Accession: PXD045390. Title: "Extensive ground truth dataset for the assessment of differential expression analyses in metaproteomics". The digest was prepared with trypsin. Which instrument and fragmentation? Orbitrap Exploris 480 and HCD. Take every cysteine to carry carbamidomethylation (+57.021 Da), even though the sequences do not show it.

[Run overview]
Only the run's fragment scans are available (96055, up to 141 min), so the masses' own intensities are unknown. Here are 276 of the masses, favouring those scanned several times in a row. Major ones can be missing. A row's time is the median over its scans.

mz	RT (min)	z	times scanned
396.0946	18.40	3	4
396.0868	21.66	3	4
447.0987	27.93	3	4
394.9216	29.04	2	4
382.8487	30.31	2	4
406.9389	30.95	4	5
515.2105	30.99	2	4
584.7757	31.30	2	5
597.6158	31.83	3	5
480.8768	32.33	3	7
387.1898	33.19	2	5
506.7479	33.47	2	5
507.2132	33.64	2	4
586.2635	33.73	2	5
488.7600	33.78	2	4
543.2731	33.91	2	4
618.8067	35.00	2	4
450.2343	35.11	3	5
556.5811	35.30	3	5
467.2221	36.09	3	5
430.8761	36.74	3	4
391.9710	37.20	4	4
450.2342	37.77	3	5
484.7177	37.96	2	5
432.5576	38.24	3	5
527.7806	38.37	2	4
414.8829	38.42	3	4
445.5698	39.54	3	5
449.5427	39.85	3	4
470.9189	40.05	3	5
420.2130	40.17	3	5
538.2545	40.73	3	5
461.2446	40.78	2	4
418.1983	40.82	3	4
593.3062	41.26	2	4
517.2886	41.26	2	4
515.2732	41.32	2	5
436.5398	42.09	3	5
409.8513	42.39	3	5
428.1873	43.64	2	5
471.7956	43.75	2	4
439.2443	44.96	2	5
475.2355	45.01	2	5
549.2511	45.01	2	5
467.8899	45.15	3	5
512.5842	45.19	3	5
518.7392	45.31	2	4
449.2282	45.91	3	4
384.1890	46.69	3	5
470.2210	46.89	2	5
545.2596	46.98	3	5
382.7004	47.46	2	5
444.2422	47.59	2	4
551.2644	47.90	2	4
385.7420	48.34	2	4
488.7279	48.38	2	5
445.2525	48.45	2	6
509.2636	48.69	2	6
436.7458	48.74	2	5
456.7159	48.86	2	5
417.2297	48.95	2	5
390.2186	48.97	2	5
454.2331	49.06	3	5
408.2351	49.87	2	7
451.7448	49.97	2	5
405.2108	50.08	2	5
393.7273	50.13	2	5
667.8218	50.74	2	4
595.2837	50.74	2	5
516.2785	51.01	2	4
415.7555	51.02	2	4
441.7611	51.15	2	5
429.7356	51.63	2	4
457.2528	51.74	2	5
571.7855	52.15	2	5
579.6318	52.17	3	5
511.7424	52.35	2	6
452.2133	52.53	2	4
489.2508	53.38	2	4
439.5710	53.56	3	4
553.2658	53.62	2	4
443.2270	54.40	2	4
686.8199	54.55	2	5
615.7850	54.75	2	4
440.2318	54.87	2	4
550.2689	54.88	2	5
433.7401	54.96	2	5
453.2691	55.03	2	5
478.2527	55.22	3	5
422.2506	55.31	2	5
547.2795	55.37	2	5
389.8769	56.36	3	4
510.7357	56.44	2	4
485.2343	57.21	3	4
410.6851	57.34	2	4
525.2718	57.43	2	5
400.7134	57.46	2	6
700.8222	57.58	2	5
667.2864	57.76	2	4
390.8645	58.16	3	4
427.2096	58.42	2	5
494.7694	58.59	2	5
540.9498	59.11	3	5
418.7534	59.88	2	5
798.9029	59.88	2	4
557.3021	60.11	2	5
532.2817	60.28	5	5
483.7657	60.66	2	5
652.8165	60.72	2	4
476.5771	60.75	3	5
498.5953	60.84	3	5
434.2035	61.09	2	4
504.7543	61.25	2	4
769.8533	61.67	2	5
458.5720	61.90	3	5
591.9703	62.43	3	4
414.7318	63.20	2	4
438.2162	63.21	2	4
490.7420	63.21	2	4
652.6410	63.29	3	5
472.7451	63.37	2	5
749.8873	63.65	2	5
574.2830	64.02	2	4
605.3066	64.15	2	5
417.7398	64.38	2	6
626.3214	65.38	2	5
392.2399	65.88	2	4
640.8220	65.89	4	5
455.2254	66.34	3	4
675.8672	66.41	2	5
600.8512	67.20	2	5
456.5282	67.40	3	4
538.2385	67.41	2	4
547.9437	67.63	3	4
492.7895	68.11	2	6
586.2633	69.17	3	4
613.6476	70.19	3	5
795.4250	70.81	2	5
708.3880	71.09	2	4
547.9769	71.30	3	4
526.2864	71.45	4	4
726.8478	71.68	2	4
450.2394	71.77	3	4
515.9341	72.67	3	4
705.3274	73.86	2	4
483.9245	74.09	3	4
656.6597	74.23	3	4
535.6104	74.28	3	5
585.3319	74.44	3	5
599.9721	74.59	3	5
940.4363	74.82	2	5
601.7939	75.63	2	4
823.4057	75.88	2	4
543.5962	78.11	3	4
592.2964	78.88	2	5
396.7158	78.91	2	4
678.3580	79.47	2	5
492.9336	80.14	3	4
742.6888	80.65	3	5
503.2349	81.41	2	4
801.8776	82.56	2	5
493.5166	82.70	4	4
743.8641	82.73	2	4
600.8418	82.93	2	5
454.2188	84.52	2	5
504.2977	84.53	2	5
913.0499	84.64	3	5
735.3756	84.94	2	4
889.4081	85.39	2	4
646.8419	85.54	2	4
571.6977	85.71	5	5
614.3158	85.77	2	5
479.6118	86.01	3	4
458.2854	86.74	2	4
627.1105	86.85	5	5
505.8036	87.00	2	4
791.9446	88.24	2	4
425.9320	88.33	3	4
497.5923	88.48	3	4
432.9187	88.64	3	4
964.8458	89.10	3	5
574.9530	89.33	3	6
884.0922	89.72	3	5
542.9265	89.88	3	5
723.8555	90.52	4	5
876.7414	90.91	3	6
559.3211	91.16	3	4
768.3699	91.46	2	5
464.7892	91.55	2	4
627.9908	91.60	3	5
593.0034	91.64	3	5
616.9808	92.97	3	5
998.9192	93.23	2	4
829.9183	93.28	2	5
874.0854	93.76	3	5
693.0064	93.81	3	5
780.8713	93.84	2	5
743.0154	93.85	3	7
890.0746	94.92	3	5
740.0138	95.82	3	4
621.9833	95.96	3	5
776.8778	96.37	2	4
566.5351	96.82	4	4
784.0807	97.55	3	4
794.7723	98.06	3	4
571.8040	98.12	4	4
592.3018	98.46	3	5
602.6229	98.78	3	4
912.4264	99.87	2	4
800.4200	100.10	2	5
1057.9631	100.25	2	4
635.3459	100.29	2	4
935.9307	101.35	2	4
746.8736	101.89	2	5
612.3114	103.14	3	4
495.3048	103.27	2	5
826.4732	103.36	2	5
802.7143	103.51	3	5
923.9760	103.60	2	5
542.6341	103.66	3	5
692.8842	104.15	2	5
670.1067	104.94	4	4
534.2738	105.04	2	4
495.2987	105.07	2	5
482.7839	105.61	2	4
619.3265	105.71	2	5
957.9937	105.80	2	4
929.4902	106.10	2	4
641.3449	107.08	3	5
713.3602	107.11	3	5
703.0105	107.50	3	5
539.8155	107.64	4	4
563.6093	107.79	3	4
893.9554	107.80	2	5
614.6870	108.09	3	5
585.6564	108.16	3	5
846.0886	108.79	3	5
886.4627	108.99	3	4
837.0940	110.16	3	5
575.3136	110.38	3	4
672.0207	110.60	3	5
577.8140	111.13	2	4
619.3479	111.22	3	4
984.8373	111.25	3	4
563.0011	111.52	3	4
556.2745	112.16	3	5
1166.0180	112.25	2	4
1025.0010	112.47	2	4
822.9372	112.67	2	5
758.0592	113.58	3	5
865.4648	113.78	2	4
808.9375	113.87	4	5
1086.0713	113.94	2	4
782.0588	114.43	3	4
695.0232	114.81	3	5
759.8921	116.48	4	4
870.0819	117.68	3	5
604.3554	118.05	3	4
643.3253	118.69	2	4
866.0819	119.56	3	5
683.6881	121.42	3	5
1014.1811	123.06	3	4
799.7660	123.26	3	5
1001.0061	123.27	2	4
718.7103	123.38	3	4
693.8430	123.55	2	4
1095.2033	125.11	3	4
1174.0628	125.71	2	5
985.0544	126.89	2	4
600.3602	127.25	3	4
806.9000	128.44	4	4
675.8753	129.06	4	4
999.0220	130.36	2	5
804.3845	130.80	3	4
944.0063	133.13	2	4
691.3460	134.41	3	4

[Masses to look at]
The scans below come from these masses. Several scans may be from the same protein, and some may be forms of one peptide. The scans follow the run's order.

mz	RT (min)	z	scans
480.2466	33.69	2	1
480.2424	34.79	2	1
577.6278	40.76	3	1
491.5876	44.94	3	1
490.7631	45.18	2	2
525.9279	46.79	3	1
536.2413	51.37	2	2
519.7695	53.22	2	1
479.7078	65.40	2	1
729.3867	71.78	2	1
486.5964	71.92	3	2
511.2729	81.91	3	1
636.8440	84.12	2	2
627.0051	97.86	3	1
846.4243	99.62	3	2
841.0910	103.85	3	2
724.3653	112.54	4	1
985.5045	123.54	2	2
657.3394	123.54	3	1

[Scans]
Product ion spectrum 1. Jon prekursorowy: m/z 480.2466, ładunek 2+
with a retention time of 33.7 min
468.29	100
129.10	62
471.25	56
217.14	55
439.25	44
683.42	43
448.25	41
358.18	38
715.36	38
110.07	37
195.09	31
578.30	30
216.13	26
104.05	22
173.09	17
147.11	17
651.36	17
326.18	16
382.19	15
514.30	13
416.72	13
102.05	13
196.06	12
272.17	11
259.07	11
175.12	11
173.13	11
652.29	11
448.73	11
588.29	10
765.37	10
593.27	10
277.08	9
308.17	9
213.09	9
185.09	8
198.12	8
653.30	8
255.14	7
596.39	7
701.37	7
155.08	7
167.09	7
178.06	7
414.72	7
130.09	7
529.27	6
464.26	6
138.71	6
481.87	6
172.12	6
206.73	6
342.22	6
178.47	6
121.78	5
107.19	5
Annotation: y(1) at 147.11, y(5) at 578.30, y(6) at 715.36, y(6)^2+ at 358.18, y(7)^2+ at 414.72, b(3) at 382.19, y(1)-H2O at 129.10, y(1)-NH3 at 130.09, y(5)-CH4SO at 514.30, y(6)-CH4SO at 651.36, y(6)-CH4SO^2+ at 326.18, a(2) at 217.14, imm(M) at 104.05, imm(H) at 110.07
Best match: MLHNAM(+15.99)VK (90%)
From: Replication protein A (repAp12, Q1M5A2, Rhizobium johnstonii)

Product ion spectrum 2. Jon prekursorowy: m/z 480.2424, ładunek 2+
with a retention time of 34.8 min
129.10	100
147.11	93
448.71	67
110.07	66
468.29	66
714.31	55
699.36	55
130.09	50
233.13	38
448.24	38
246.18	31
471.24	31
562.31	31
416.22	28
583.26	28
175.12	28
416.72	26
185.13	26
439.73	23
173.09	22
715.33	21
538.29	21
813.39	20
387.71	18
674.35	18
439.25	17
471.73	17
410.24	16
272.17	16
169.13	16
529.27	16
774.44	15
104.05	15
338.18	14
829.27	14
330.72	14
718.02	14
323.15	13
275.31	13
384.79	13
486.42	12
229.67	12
Annotation: y(1) at 147.11, y(2) at 246.18, y(5) at 562.31, y(6) at 699.36, b(5) at 583.26, b(6) at 714.31, y(1)-H2O at 129.10, y(1)-NH3 at 130.09, a(2) at 233.13, prec-CH4SO^2+ at 448.24, prec-H2O^2+ at 471.24, prec-NH3^2+ at 471.73, internal HNA at 323.15, imm(M) at 104.05, imm(H) at 110.07
Best match: M(+15.99)LHNAMVK (99%)
From: Replication protein A (repAp12, Q1M5A2, Rhizobium johnstonii)

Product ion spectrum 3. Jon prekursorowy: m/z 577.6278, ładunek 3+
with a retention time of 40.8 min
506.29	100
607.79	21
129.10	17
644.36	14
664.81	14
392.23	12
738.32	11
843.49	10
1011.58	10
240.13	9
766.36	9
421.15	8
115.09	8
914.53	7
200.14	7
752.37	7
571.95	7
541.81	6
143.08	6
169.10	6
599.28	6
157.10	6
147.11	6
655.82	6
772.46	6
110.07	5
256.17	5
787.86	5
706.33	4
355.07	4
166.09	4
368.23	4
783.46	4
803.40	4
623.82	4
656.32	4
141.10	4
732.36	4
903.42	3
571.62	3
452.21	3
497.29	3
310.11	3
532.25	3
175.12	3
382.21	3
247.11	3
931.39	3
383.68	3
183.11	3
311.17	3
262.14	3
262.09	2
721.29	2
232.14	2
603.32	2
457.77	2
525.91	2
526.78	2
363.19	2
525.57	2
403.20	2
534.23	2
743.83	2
Annotation: y(1) at 175.12, y(7) at 783.46, y(7)^2+ at 392.23, y(10)^2+ at 526.78, y(12)^2+ at 623.82, y(15)^2+ at 752.37, b(10)-NH3 at 931.39, a(2) at 200.14, prec-H2O^3+ at 571.62, prec-NH3^3+ at 571.95, imm(H) at 110.07
Best match: QVAADGHGPDPLANGRR (90%)
From: Replication protein A (repAp12, Q1M5A2, Rhizobium johnstonii)
Apparently also in the isolation window: GVVM(+15.99)NPVDHPHGGGEGR, charge 3, m/z 577.60; its peaks: b(2) at 157.10, y(2) at 232.14, b(3) at 256.17, b(4) at 403.20, y(6) at 532.25, y(8) at 766.36, y(9) at 903.42

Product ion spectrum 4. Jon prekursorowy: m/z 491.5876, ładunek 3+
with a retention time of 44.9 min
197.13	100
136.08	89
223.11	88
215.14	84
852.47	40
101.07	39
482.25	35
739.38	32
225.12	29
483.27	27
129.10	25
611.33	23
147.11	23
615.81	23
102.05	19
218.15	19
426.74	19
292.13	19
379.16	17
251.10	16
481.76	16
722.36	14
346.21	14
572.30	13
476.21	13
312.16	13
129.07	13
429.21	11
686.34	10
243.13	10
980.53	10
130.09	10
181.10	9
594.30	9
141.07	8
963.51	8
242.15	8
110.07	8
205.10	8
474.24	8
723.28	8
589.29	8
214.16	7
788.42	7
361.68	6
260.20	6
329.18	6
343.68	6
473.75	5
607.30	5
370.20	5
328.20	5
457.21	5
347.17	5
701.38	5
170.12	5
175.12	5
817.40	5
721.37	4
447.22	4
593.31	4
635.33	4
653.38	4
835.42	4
Annotation: y(1) at 147.11, y(2) at 218.15, y(3) at 346.21, y(4) at 483.27, y(5) at 611.33, y(6) at 739.38, y(7) at 852.47, y(7)^2+ at 426.74, y(8) at 980.53, y(9)^2+ at 572.30, y(10)^2+ at 615.81, b(2) at 243.13, y(1)-H2O at 129.10, y(1)-NH3 at 130.09, y(3)-H2O at 328.20, y(3)-NH3 at 329.18, y(5)-NH3 at 594.30, y(6)-NH3 at 722.36, y(6)-NH3^2+ at 361.68, y(8)-NH3^2+ at 482.25, y(10)-NH3^2+ at 607.30, b(2)-H2O at 225.12, b(3)-H2O at 312.16, a(1) at 102.05, a(2) at 215.14, internal QL-CO at 214.16, internal SY-CO at 223.11, internal QL at 242.15, internal SY at 251.10, internal YQ at 292.13, internal SYQ at 379.16, imm(Q) at 101.07, imm(H) at 110.07, imm(Y) at 136.08
Best match: ELSYQLQQHQAK (99%)
From: Replication protein A (repAp12, Q1M5A2, Rhizobium johnstonii)
Apparently also in the isolation window: KVIGSSESPIEGDR, charge 3, m/z 491.92; its peaks: y(1) at 175.12, y(3) at 347.17, y(4) at 476.21, y(5) at 589.29, y(6) at 686.34, b(7) at 701.38, b(8) at 788.42

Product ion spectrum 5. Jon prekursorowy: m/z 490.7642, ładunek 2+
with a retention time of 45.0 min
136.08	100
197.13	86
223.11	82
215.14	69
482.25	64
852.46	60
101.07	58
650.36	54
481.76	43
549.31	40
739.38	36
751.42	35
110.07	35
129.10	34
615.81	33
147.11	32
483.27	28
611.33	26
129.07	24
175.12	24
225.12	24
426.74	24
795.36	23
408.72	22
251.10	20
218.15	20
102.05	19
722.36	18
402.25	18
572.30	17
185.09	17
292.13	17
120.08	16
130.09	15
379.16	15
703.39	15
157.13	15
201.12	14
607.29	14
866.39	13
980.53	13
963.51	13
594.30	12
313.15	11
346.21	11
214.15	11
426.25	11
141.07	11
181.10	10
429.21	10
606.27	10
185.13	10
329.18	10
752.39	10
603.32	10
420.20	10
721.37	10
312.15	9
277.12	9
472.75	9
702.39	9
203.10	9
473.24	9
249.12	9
Relative to scan 4, the neutral mass is about 492.23 Da lighter. Shared peaks include scan 4's y(1), y(2), y(3), y(4), y(5), y(6), y(7) and y(7)^2+.
Annotation: y(1) at 147.11, y(2) at 218.15, y(3) at 346.21, y(4) at 483.27, y(5) at 611.33, y(6) at 739.38, y(7) at 852.46, y(7)^2+ at 426.74, y(1)-H2O at 129.10, y(1)-NH3 at 130.09, y(2)-NH3 at 201.12, y(3)-NH3 at 329.18, y(5)-NH3 at 594.30, y(6)-NH3 at 722.36, b(2)-NH3 at 225.12, a(1) at 101.07, a(2) at 214.15, prec-H2O^2+ at 481.76, prec-NH3^2+ at 482.25, imm(H) at 110.07
Best match: QLQQHQAK (99%)
From: Replication protein A (repAp12, Q1M5A2, Rhizobium johnstonii)

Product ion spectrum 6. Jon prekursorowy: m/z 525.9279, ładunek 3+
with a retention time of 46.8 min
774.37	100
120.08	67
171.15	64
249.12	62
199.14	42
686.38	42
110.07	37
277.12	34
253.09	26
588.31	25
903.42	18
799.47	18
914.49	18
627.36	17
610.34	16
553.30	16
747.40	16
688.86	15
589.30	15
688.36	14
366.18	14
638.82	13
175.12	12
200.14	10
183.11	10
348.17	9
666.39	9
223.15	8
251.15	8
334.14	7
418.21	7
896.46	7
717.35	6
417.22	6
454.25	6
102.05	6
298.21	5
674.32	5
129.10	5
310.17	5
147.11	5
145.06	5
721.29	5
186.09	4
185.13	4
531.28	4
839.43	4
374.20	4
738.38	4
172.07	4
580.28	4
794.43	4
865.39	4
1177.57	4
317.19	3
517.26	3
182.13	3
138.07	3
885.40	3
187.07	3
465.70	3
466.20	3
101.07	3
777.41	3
Annotation: y(1) at 175.12, y(4) at 417.22, y(6) at 627.36, y(8) at 839.43, y(9) at 896.46, y(10)^2+ at 517.26, y(14)^2+ at 674.32, b(10)-H2O^2+ at 465.70, b(10)-NH3^2+ at 466.20, a(1) at 101.07, a(2) at 200.14, imm(H) at 110.07
Best match: QVAADGHGPDPLANGR at M+1 (75%)
From: Replication protein A (repAp12, Q1M5A2, Rhizobium johnstonii), if the peptide is right

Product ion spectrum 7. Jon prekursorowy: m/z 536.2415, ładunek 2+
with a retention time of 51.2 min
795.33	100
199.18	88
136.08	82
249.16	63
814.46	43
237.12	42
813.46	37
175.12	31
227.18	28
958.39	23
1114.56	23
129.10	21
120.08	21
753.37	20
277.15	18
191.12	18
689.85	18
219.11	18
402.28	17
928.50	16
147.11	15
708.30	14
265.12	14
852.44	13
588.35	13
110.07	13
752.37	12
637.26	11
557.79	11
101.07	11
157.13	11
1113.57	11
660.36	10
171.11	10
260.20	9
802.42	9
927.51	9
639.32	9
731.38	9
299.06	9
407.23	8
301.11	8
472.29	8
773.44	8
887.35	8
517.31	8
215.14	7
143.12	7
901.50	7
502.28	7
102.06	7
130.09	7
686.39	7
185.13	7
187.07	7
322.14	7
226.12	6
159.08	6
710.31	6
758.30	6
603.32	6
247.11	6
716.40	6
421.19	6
Annotation: y(1) at 175.12, y(3) at 421.19, y(5) at 637.26, y(6) at 708.30, y(7) at 795.33, y(8) at 958.39, b(2) at 277.15, a(2) at 249.16, imm(Y) at 136.08
Best match: LYSATDMDR (99%)
From: Replication protein A (repAp12, Q1M5A2, Rhizobium johnstonii)

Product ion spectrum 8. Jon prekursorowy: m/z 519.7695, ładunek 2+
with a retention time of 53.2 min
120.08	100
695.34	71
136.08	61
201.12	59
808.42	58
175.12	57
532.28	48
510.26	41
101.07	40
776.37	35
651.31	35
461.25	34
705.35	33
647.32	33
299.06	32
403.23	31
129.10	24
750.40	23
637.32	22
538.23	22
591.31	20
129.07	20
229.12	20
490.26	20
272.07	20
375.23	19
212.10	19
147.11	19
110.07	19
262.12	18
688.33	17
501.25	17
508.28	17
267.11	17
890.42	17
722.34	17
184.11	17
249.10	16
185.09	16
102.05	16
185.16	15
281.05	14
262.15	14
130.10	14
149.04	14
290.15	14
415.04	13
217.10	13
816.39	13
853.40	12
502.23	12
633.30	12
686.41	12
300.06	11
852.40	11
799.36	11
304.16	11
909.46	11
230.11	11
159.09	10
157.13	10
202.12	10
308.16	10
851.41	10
Annotation: y(1) at 175.12, y(2) at 304.16, y(3) at 403.23, y(4) at 532.28, y(5) at 695.34, y(6) at 808.42, y(7) at 909.46, b(2) at 230.11, b(2)-H2O at 212.10, a(1) at 101.07, a(2) at 202.12, prec-H2O^2+ at 510.26, imm(E) at 102.05, imm(Y) at 136.08
Best match: QTLYEVER at M+1 (99%)
From: Replication protein A (repAp12, Q1M5A2, Rhizobium johnstonii)

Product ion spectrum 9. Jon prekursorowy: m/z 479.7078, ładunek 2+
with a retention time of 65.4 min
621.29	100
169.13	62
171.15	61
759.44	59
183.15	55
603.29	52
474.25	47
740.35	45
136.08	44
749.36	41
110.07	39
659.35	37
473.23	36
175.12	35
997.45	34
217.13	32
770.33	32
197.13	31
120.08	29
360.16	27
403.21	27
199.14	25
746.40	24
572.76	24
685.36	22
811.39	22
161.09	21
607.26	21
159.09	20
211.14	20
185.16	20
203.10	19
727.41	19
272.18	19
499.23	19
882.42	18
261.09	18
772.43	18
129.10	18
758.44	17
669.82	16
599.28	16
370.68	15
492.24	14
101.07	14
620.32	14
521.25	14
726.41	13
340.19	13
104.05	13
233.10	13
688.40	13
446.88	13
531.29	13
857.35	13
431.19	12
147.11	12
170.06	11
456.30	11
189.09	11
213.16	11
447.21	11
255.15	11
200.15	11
Annotation: y(1) at 175.12, y(3) at 492.24, y(4) at 607.26, y(5) at 770.33, y(6) at 857.35, b(2) at 189.09, a(2) at 161.09, imm(M) at 104.05, imm(Y) at 136.08, imm(W) at 159.09
Best match: TSYDWMR (90%)
From: Replication protein A (repAp12, Q1M5A2, Rhizobium johnstonii)
Apparently also in the isolation window: VPPFDAAHEAPMR, charge 3, m/z 479.90; its peaks: b(2) at 197.13, y(3) at 403.21, y(4) at 474.25, y(5) at 603.29, y(6) at 740.35, y(7) at 811.39, y(8) at 882.42, y(9) at 997.45

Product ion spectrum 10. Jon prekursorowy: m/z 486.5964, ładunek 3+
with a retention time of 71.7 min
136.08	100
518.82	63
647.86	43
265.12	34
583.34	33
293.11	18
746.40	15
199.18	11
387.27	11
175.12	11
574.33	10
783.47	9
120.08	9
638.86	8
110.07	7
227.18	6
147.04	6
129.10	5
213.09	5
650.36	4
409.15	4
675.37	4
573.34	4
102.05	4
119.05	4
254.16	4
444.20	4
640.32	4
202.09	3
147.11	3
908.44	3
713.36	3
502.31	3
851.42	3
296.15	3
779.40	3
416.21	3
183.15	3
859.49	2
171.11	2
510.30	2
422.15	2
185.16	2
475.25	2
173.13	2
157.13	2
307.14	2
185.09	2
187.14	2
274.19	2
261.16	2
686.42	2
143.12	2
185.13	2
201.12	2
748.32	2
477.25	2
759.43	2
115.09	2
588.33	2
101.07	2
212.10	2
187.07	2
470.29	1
Annotation: y(1) at 175.12, y(2) at 274.19, y(3) at 387.27, y(5) at 573.34, y(6) at 686.42, y(7) at 783.47, y(8)^2+ at 470.29, y(9)^2+ at 518.82, y(10)^2+ at 583.34, y(11)^2+ at 647.86, b(2) at 293.11, b(3) at 422.15, y(9)-NH3^2+ at 510.30, y(10)-H2O^2+ at 574.33, y(11)-H2O^2+ at 638.86, a(2) at 265.12, internal IA-CO at 157.13, internal IA at 185.13, internal AD at 187.07, internal PR at 254.16, internal PRPIAD at 650.36, imm(E) at 102.05, imm(Y) at 136.08
Best match: YEEPRPIADIVR (99%)
From: Replication protein A (repAp12, Q1M5A2, Rhizobium johnstonii)
Apparently also in the isolation window: NFM(+15.99)PLPDFGGHHPDPNPVHCK, charge 5, m/z 486.62; its peaks: y(1) at 147.11, y(2) at 307.14, b(3) at 409.15, y(3) at 444.20, y(5) at 640.32, y(7) at 851.42

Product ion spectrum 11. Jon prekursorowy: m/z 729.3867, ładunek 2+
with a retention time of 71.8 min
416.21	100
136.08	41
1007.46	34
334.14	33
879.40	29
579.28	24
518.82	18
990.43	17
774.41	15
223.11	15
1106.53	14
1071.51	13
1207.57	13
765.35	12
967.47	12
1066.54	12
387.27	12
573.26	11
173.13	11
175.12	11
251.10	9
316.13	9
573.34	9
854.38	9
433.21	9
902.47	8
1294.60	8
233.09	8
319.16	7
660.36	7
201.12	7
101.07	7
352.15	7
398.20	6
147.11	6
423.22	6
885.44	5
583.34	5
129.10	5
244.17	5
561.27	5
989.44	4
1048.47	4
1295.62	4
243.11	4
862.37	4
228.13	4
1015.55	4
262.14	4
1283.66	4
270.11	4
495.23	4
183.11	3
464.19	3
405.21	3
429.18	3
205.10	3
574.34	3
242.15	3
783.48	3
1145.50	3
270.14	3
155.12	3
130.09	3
The same neutral mass as scan 10, in a different charge state and at about the same time. Recurring here: scan 10's y(1), y(3), y(5), y(7), y(9)^2+ and y(10)^2+.
Annotation: y(1) at 175.12, y(3) at 387.27, y(5) at 573.34, y(7) at 783.48, y(9)^2+ at 518.82, y(10)^2+ at 583.34, b(7) at 885.44, b(9) at 1071.51, b(11) at 1283.66, y(10)-H2O^2+ at 574.34, imm(Y) at 136.08
Best match: YEEPRPIADIVR (95%)
From: Replication protein A (repAp12, Q1M5A2, Rhizobium johnstonii)
Apparently also in the isolation window: YSTVQNWYPGDK, charge 2, m/z 729.34; its peaks: y(1) at 147.11, b(2) at 251.10, y(2) at 262.14, y(3) at 319.16, b(3) at 352.15, y(4) at 416.21, b(5) at 579.28, y(6) at 765.35, b(7) at 879.40, y(8) at 1007.46, y(9) at 1106.53, y(10) at 1207.57, y(11) at 1294.60

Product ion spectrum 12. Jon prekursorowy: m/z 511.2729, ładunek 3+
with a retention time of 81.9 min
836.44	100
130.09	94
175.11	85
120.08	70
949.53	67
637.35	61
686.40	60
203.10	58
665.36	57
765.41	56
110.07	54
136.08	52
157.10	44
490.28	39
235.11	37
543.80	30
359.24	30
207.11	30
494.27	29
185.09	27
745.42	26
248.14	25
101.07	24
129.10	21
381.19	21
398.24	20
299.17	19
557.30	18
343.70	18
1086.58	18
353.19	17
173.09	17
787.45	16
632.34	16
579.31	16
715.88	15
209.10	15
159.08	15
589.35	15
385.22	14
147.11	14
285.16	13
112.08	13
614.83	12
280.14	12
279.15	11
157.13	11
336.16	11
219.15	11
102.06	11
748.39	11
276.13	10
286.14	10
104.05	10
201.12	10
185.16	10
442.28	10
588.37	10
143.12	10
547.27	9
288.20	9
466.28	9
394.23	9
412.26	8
Annotation: y(2) at 288.20, y(3) at 359.24, y(4) at 490.28, y(5) at 637.35, y(6) at 765.41, y(7) at 836.44, y(8) at 949.53, y(9) at 1086.58, y(9)^2+ at 543.80, y(10)^2+ at 579.31, y(11)^2+ at 614.83, y(12)^2+ at 665.36, y(13)^2+ at 715.88, b(2) at 203.10, b(2)-H2O at 185.09, b(3)-H2O at 286.14, a(2) at 175.11, internal TA at 173.09, internal AH at 209.10, internal QF-CO at 248.14, internal QF at 276.13, internal AAH at 280.14, internal TAAH at 381.19, imm(Q) at 101.07, imm(M) at 104.05, imm(H) at 110.07, imm(F) at 120.08
Best match: TTTAAHLAQFMALR (99%)
From: Replication protein A (repAp12, Q1M5A2, Rhizobium johnstonii)

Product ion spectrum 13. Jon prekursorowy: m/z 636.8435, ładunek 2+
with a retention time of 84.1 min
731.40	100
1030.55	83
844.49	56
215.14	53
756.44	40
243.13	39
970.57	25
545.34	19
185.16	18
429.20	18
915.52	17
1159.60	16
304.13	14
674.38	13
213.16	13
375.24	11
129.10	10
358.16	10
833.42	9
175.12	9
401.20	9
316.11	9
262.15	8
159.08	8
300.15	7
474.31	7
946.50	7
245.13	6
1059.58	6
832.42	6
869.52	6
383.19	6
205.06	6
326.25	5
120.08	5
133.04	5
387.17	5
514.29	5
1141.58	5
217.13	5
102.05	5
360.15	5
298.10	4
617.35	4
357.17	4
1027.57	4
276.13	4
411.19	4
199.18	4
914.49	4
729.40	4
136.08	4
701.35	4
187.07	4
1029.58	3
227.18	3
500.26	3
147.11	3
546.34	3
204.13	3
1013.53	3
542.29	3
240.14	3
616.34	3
Annotation: y(1) at 175.12, y(2) at 262.15, y(3) at 375.24, y(4) at 474.31, y(6) at 731.40, y(7) at 844.49, y(10) at 1159.60, b(3) at 300.15, b(4) at 429.20, b(5) at 542.29, y(2)-NH3 at 245.13, y(10)-H2O at 1141.58, b(4)-H2O at 411.19, a(4) at 401.20, a(5) at 514.29, internal ADE-H2O at 298.10, internal ADE at 316.11, internal EQV at 357.17, internal DEI at 358.16, imm(E) at 102.05
Best match: LADEIEQVISR (99%)
From: tRNA modification GTPase MnmE (mnmE, Q89Z26, Bacteroides thetaiotaomicron)

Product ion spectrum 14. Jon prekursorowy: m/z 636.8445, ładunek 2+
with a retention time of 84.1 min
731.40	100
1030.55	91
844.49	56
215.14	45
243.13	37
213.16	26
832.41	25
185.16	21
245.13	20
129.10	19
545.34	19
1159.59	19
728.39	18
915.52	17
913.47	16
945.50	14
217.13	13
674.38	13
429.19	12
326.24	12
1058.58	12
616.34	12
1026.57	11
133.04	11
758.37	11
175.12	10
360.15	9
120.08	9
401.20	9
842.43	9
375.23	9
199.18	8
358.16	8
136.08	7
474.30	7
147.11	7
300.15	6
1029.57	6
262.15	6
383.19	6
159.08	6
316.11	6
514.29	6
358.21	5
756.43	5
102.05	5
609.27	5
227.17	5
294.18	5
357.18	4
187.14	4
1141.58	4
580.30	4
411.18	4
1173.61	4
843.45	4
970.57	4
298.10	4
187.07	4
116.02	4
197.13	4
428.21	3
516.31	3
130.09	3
The same precursor as scan 13 and at about the same time. Recurring here: scan 13's b(4), y(1), y(2), y(3), y(4), y(6), y(7) and y(10).
Annotation: y(1) at 175.12, y(2) at 262.15, y(3) at 375.23, y(4) at 474.30, y(6) at 731.40, y(7) at 844.49, y(10) at 1159.59, y(10)^2+ at 580.30, b(3) at 300.15, b(4) at 429.19, y(10)-H2O at 1141.58, b(4)-H2O at 411.18, a(4) at 401.20, internal ADE-H2O at 298.10, internal ADE at 316.11, internal EQV at 357.18, internal DEI at 358.16, imm(E) at 102.05
Best match: LADEIEQVISR (99%)
From: tRNA modification GTPase MnmE (mnmE, Q89Z26, Bacteroides thetaiotaomicron)
Apparently also in the isolation window: LVLLTDAPTATR, charge 2, m/z 635.87; its peaks: b(2) at 213.16, b(3) at 326.24, y(6) at 616.34, y(8) at 832.41, y(9) at 945.50, y(10) at 1058.58

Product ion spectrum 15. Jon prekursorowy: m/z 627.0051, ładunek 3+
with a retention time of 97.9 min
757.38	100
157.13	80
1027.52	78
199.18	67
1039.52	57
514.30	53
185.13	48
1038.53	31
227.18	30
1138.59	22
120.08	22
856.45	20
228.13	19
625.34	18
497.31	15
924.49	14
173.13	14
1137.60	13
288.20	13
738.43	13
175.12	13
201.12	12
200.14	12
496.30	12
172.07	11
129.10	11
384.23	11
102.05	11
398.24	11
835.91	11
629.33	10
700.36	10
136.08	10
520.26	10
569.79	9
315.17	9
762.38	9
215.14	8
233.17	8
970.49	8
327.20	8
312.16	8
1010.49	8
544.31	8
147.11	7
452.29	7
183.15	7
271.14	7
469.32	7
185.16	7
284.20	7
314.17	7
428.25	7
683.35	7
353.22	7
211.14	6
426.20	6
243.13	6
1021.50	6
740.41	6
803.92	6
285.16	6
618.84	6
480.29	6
Annotation: y(1) at 175.12, y(2) at 288.20, y(4) at 496.30, y(5) at 625.34, y(6) at 738.43, y(8) at 924.49, y(9) at 1039.52, y(9)^2+ at 520.26, y(10) at 1138.59, y(10)^2+ at 569.79, y(12)^2+ at 683.35, b(2) at 185.13, b(3) at 314.17, y(9)-H2O at 1021.50, a(2) at 157.13, internal SLN at 315.17, internal NLV at 327.20, internal SLNL at 428.25, imm(E) at 102.05
Best match: ALESLNLVN(+0.98)GEIEAHIR (98%)
From: Replication protein A (repAp12, Q1M5A2, Rhizobium johnstonii)

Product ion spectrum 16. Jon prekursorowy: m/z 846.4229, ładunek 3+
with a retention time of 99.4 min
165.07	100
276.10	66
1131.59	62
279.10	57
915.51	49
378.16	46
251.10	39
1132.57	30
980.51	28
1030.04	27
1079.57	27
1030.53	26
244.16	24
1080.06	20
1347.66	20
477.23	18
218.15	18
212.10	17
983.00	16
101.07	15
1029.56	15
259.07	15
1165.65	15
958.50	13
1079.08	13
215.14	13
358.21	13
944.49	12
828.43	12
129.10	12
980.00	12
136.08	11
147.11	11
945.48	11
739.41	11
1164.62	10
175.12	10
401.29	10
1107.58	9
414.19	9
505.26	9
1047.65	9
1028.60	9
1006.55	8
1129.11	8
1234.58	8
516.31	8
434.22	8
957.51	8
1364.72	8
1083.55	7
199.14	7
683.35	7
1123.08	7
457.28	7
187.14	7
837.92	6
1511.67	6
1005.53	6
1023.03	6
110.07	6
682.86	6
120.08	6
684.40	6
Annotation: y(1) at 147.11, y(2) at 218.15, y(4) at 434.22, y(5) at 505.26, y(9) at 915.51, y(10) at 1028.60, y(11) at 1165.65, y(18)^2+ at 983.00, y(21)^2+ at 1131.59, b(2) at 276.10, y(1)-H2O at 129.10, y(19)-H2O^2+ at 1030.53, y(21)-NH3^2+ at 1123.08, b(2)-CH4SO at 212.10, b(2)-NH3 at 259.07, imm(Q) at 101.07, imm(H) at 110.07
Best match: M(+15.99)QPSLALQDDQEHLPSLLATDAK (90%)
From: Replication protein A (repAp12, Q1M5A2, Rhizobium johnstonii)
Apparently also in the isolation window: DYVVVATTRPETMLGDTGVAVNPK, charge 3, m/z 845.11; its peaks: y(2) at 244.16, b(2) at 279.10, y(3) at 358.21, b(3) at 378.16, b(4) at 477.23, b(9) at 1005.53

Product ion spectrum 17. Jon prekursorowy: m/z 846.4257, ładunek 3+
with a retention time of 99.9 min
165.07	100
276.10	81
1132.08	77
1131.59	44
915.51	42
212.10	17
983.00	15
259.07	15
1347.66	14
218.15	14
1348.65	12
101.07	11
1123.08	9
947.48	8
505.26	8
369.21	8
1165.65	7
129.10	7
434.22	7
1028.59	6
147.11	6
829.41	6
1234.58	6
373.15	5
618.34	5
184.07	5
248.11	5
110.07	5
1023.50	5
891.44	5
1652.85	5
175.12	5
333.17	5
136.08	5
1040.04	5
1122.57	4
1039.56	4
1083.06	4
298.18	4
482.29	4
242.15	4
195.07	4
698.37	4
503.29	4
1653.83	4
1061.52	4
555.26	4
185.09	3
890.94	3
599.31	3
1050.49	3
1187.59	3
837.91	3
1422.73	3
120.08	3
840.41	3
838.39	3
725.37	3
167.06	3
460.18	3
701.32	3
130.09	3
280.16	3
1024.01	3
Same precursor as scan 16 and at about the same time. Recurring here: scan 16's y(2), y(4), y(5), y(9), y(10), y(11), y(18)^2+ and y(21)^2+.
Annotation: y(1) at 147.11, y(2) at 218.15, y(3) at 333.17, y(4) at 434.22, y(5) at 505.26, y(6) at 618.34, y(9) at 915.51, y(10) at 1028.59, y(11) at 1165.65, y(16)^2+ at 890.94, y(17)^2+ at 947.48, y(18)^2+ at 983.00, y(20)^2+ at 1083.06, y(21)^2+ at 1131.59, b(2) at 276.10, b(3) at 373.15, b(4) at 460.18, y(1)-H2O at 129.10, y(1)-NH3 at 130.09, y(21)-H2O^2+ at 1122.57, y(21)-NH3^2+ at 1123.08, b(2)-CH4SO at 212.10, b(2)-NH3 at 259.07, b(5)-H2O at 555.26, a(2) at 248.11, prec-H2O^3+ at 840.41, internal PS at 185.09, internal LQ at 242.15, internal PSL-H2O at 280.16, internal PSL at 298.18, internal PSLA at 369.21, internal PSLAL at 482.29, imm(Q) at 101.07, imm(H) at 110.07, y(16)^2+ isotope at 891.44, y(21)^2+ isotope at 1132.08
Best match: M(+15.99)QPSLALQDDQEHLPSLLATDAK (99%)
From: Replication protein A (repAp12, Q1M5A2, Rhizobium johnstonii)

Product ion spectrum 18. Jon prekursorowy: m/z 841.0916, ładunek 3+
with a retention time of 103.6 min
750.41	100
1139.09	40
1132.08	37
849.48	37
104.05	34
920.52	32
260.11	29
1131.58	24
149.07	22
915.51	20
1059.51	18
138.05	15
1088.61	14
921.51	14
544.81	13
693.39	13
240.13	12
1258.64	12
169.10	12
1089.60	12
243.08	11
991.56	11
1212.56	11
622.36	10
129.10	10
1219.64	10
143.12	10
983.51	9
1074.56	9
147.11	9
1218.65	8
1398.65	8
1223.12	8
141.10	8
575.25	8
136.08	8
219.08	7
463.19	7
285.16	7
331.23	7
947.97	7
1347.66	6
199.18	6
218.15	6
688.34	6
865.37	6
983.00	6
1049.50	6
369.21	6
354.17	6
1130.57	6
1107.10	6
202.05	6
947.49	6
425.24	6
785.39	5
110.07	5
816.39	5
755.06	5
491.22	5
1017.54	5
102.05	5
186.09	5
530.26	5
Relative to scan 16, this peptide measures about 15.99 Da lighter. Recurring here: that scan's y(1), y(2), y(9), y(18)^2+ and y(21)^2+. Moved by the same mass: that scan's b(2) to 260.11.
Annotation: y(1) at 147.11, y(2) at 218.15, y(9) at 915.51, y(17)^2+ at 947.49, y(18)^2+ at 983.00, y(21)^2+ at 1131.58, b(2) at 260.11, y(1)-H2O at 129.10, b(2)-NH3 at 243.08, imm(E) at 102.05, imm(M) at 104.05, imm(H) at 110.07, y(18)^2+ isotope at 983.51, y(21)^2+ isotope at 1132.08
Best match: MQPSLALQDDQEHLPSLLATDAK (90%)
From: Replication protein A (repAp12, Q1M5A2, Rhizobium johnstonii)
Apparently also in the isolation window: AM(+15.99)ENLLQKDPSINVIHTINEPAAVGAYQALK, charge 4, m/z 841.95; its peaks: b(2) at 219.08, y(3) at 331.23, b(5) at 575.25, b(6) at 688.34, y(6) at 693.39, y(7) at 750.41, b(7) at 816.39, y(8) at 849.48, y(9) at 920.52, y(10) at 991.56, b(9) at 1059.51, y(11) at 1088.61

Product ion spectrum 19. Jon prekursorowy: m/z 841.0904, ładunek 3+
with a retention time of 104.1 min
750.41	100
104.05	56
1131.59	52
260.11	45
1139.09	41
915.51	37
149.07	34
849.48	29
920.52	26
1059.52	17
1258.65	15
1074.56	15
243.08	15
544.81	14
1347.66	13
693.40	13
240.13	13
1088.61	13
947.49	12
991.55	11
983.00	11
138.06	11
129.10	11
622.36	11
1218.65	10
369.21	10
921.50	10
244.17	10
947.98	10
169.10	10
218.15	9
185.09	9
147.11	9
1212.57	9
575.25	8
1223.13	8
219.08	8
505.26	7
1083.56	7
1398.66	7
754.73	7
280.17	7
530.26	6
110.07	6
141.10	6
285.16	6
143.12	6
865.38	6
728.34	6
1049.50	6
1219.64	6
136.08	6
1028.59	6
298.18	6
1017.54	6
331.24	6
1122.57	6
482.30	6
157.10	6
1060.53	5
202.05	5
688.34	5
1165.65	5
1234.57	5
Same precursor as scan 18 and at about the same time. Recurring here: that scan's b(2), y(1), y(2), y(9), y(17)^2+, y(18)^2+ and y(21)^2+.
Annotation: y(1) at 147.11, y(2) at 218.15, y(5) at 505.26, y(9) at 915.51, y(10) at 1028.59, y(11) at 1165.65, y(17)^2+ at 947.49, y(18)^2+ at 983.00, y(21)^2+ at 1131.59, y(21)^3+ at 754.73, b(2) at 260.11, y(1)-H2O at 129.10, y(20)-NH3^2+ at 1074.56, y(21)-H2O^2+ at 1122.57, b(2)-NH3 at 243.08, internal PSL-H2O at 280.17, internal PSL at 298.18, internal PSLA at 369.21, internal PSLAL at 482.30, imm(M) at 104.05, imm(H) at 110.07
Best match: MQPSLALQDDQEHLPSLLATDAK (90%)
From: Replication protein A (repAp12, Q1M5A2, Rhizobium johnstonii)
Apparently also in the isolation window: AM(+15.99)ENLLQKDPSINVIHTINEPAAVGAYQALK, charge 4, m/z 841.95; its peaks: b(2) at 219.08, y(3) at 331.24, b(5) at 575.25, y(5) at 622.36, b(6) at 688.34, y(6) at 693.40, y(7) at 750.41, y(8) at 849.48, y(9) at 920.52, y(10) at 991.55, b(9) at 1059.52, y(11) at 1088.61

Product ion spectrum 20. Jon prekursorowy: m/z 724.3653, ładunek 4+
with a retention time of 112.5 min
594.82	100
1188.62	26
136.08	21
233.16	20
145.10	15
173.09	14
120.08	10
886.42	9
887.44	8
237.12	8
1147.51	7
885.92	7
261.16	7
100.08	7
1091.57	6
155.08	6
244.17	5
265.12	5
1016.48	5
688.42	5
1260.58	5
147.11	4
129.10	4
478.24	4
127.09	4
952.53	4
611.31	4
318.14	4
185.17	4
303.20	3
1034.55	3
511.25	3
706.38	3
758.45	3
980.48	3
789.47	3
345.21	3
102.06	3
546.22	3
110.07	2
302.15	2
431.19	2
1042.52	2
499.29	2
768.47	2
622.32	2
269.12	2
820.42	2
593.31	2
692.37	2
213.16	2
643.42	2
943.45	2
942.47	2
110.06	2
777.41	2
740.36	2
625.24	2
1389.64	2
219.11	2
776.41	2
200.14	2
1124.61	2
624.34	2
Annotation: y(1) at 147.11, y(2) at 244.17, y(3) at 345.21, y(5) at 611.31, y(6) at 740.36, y(8) at 1016.48, y(9) at 1147.51, y(10) at 1260.58, y(11) at 1389.64, y(15)^2+ at 885.92, y(16)^2+ at 942.47, b(2) at 173.09, b(10) at 1124.61, y(1)-H2O at 129.10, y(5)-H2O at 593.31, b(2)-H2O at 155.08, b(3)-H2O at 318.14, a(2) at 145.10, internal PGN at 269.12, internal PGNLE at 511.25, internal PGNLEL at 624.34, internal PNLHLI at 688.42, imm(E) at 102.06, imm(H) at 110.07, imm(F) at 120.08, imm(Y) at 136.08, y(15)^2+ isotope at 886.42
Best match: ATYTPNLHLIPGNLELMEFEHETPK (99%)
From: Replication protein A (repAp12, Q1M5A2, Rhizobium johnstonii)
Apparently also in the isolation window: FIPGFEDQLVGVK, charge 2, m/z 724.89; its peaks: b(2) at 261.16, y(3) at 303.20, y(6) at 643.42, y(9) at 1034.55, y(10) at 1091.57, y(11) at 1188.62

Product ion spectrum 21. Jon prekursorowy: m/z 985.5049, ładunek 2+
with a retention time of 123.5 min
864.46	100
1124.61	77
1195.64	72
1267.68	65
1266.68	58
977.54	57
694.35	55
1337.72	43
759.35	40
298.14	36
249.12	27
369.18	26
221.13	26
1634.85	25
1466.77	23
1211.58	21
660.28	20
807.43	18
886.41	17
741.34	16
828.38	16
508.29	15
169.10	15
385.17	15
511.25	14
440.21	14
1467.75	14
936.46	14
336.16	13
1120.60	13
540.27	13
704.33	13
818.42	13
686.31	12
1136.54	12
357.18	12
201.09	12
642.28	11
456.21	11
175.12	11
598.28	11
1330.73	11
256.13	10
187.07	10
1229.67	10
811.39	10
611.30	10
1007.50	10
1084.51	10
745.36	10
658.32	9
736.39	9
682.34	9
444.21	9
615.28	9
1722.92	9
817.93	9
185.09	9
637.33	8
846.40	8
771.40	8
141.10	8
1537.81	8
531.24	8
Annotation: y(1) at 175.12, y(4) at 508.29, y(5) at 637.33, y(6) at 694.35, y(7) at 807.43, y(8) at 864.46, y(9) at 977.54, y(10) at 1124.61, y(11) at 1195.64, y(12) at 1266.68, y(13) at 1337.72, y(14) at 1466.77, y(15) at 1537.81, y(16) at 1634.85, y(16)^2+ at 817.93, b(2) at 249.12, b(3) at 336.16, b(7) at 704.33, b(9) at 846.40, b(6)-H2O at 615.28, b(7)-H2O at 686.31, b(9)-H2O at 828.38, a(2) at 221.13, internal PA-CO at 141.10, internal PA at 169.10, internal SP at 185.09, internal GE at 187.07, internal AE at 201.09, internal SPA at 256.13, internal PAE at 298.14, internal PAEA at 369.18, internal SPAE at 385.17, internal PAEAA at 440.21, internal PAEAAA at 511.25, y(16)^2+ isotope at 818.42, y(12) isotope at 1267.68
Best match: TFSPAEAAAFIGIGEGYLR (99%)
From: Replication protein A (repAp12, Q1M5A2, Rhizobium johnstonii)
Apparently also in the isolation window: DLGASSEVPVEPALEEAAEG, charge 2, m/z 985.47; its peaks: b(4) at 357.18, b(5) at 444.21, b(6) at 531.24, b(7) at 660.28, b(8) at 759.35, y(9) at 886.41, b(11) at 1084.51, y(12) at 1211.58

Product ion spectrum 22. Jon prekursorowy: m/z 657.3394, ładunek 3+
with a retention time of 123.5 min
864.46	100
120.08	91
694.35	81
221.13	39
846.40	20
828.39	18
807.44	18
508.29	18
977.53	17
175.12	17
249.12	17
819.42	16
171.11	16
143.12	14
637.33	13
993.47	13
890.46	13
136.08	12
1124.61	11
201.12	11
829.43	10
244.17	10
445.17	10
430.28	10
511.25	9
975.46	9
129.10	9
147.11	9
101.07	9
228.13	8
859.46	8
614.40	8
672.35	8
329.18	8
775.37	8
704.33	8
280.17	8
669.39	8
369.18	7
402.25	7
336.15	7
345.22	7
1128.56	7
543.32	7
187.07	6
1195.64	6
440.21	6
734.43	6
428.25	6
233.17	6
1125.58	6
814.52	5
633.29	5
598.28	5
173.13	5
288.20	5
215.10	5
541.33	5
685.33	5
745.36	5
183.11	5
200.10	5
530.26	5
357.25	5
Same neutral mass as scan 21, at another charge and at about the same time. Shared peaks include that scan's y(4), y(5), y(6), y(7), y(8), y(9), y(10) and y(11).
Annotation: y(1) at 175.12, y(2) at 288.20, y(4) at 508.29, y(5) at 637.33, y(6) at 694.35, y(7) at 807.44, y(8) at 864.46, y(9) at 977.53, y(10) at 1124.61, y(11) at 1195.64, b(2) at 249.12, b(3) at 336.15, b(6) at 633.29, b(7) at 704.33, b(8) at 775.37, b(9) at 846.40, b(10) at 993.47, b(9)-H2O at 828.39, b(10)-H2O at 975.46, a(2) at 221.13, internal IG-CO at 143.12, internal IG at 171.11, internal GE at 187.07, internal GIG at 228.13, internal PAEA at 369.18, internal PAEAA at 440.21, internal PAEAAA at 511.25, imm(F) at 120.08, imm(Y) at 136.08
Best match: TFSPAEAAAFIGIGEGYLR (99%)
From: Replication protein A (repAp12, Q1M5A2, Rhizobium johnstonii)

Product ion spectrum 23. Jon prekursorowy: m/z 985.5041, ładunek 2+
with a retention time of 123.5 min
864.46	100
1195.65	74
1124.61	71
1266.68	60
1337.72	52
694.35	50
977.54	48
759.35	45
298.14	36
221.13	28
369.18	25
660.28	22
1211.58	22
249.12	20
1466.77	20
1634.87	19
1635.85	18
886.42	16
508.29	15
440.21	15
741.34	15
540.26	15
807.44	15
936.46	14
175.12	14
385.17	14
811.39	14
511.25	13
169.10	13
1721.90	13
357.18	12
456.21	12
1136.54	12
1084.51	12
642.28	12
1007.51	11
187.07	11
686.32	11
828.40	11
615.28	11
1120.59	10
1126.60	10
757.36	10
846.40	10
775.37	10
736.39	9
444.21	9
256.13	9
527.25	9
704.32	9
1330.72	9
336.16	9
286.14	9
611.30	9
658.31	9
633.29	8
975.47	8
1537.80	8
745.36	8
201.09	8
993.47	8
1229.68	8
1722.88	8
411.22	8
The same precursor as scan 21 and at about the same time. Shared peaks include scan 21's y(9), y(10), y(11), y(12), y(13), y(14), y(15) and y(16).
Annotation: y(1) at 175.12, y(4) at 508.29, y(6) at 694.35, y(7) at 807.44, y(8) at 864.46, y(9) at 977.54, y(10) at 1124.61, y(11) at 1195.65, y(12) at 1266.68, y(13) at 1337.72, y(14) at 1466.77, y(15) at 1537.80, y(16) at 1634.87, y(17) at 1721.90, b(2) at 249.12, b(3) at 336.16, b(6) at 633.29, b(7) at 704.32, b(8) at 775.37, b(9) at 846.40, b(10) at 993.47, b(6)-H2O at 615.28, b(7)-H2O at 686.32, b(8)-H2O at 757.36, b(9)-H2O at 828.40, b(10)-H2O at 975.47, a(2) at 221.13, internal PA at 169.10, internal GE at 187.07, internal AE at 201.09, internal SPA at 256.13, internal PAE at 298.14, internal PAEA at 369.18, internal SPAE at 385.17, internal PAEAA at 440.21, internal PAEAAA at 511.25
Best match: TFSPAEAAAFIGIGEGYLR (99%)
From: Replication protein A (repAp12, Q1M5A2, Rhizobium johnstonii)
Apparently also in the isolation window: DLGASSEVPVEPALEEAAEG, charge 2, m/z 985.47; its peaks: b(3) at 286.14, b(4) at 357.18, b(5) at 444.21, b(7) at 660.28, b(8) at 759.35, y(9) at 886.42, b(11) at 1084.51, y(12) at 1211.58

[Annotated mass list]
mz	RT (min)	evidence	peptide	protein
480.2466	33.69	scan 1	MLHNAM(+15.99)VK	repAp12
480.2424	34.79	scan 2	M(+15.99)LHNAMVK	repAp12
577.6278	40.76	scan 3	QVAADGHGPDPLANGRR	repAp12
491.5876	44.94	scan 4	ELSYQLQQHQAK	repAp12
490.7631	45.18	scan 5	QLQQHQAK	repAp12
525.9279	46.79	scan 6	QVAADGHGPDPLANGR at M+1 (uncertain)	repAp12, if the peptide is right
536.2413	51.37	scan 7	LYSATDMDR	repAp12
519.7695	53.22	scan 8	QTLYEVER at M+1	repAp12
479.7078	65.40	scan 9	TSYDWMR	repAp12
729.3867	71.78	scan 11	YEEPRPIADIVR	repAp12
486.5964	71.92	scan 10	YEEPRPIADIVR	repAp12
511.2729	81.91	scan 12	TTTAAHLAQFMALR	repAp12
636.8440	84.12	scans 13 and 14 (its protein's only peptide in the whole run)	LADEIEQVISR	mnmE (rests on one peptide)
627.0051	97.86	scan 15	ALESLNLVN(+0.98)GEIEAHIR	repAp12
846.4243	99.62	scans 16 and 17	M(+15.99)QPSLALQDDQEHLPSLLATDAK	repAp12
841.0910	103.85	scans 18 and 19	MQPSLALQDDQEHLPSLLATDAK	repAp12
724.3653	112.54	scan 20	ATYTPNLHLIPGNLELMEFEHETPK	repAp12
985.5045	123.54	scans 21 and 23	TFSPAEAAAFIGIGEGYLR	repAp12
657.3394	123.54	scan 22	TFSPAEAAAFIGIGEGYLR	repAp12

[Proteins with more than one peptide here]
- Scans 1, 2, 3, 4, 5, 7, 8, 9, 10, 11, 12, 15, 16, 17, 18, 19, 20, 21, 22 and 23: 13 peptides of Replication protein A (repAp12, Q1M5A2, Rhizobium johnstonii). These scans cover residues 1-35, 47-91, 130-143, 182-218, 304-310, 338-345, 357-364 and 375-391 of its 397 residues. Scan 6 may belong here too.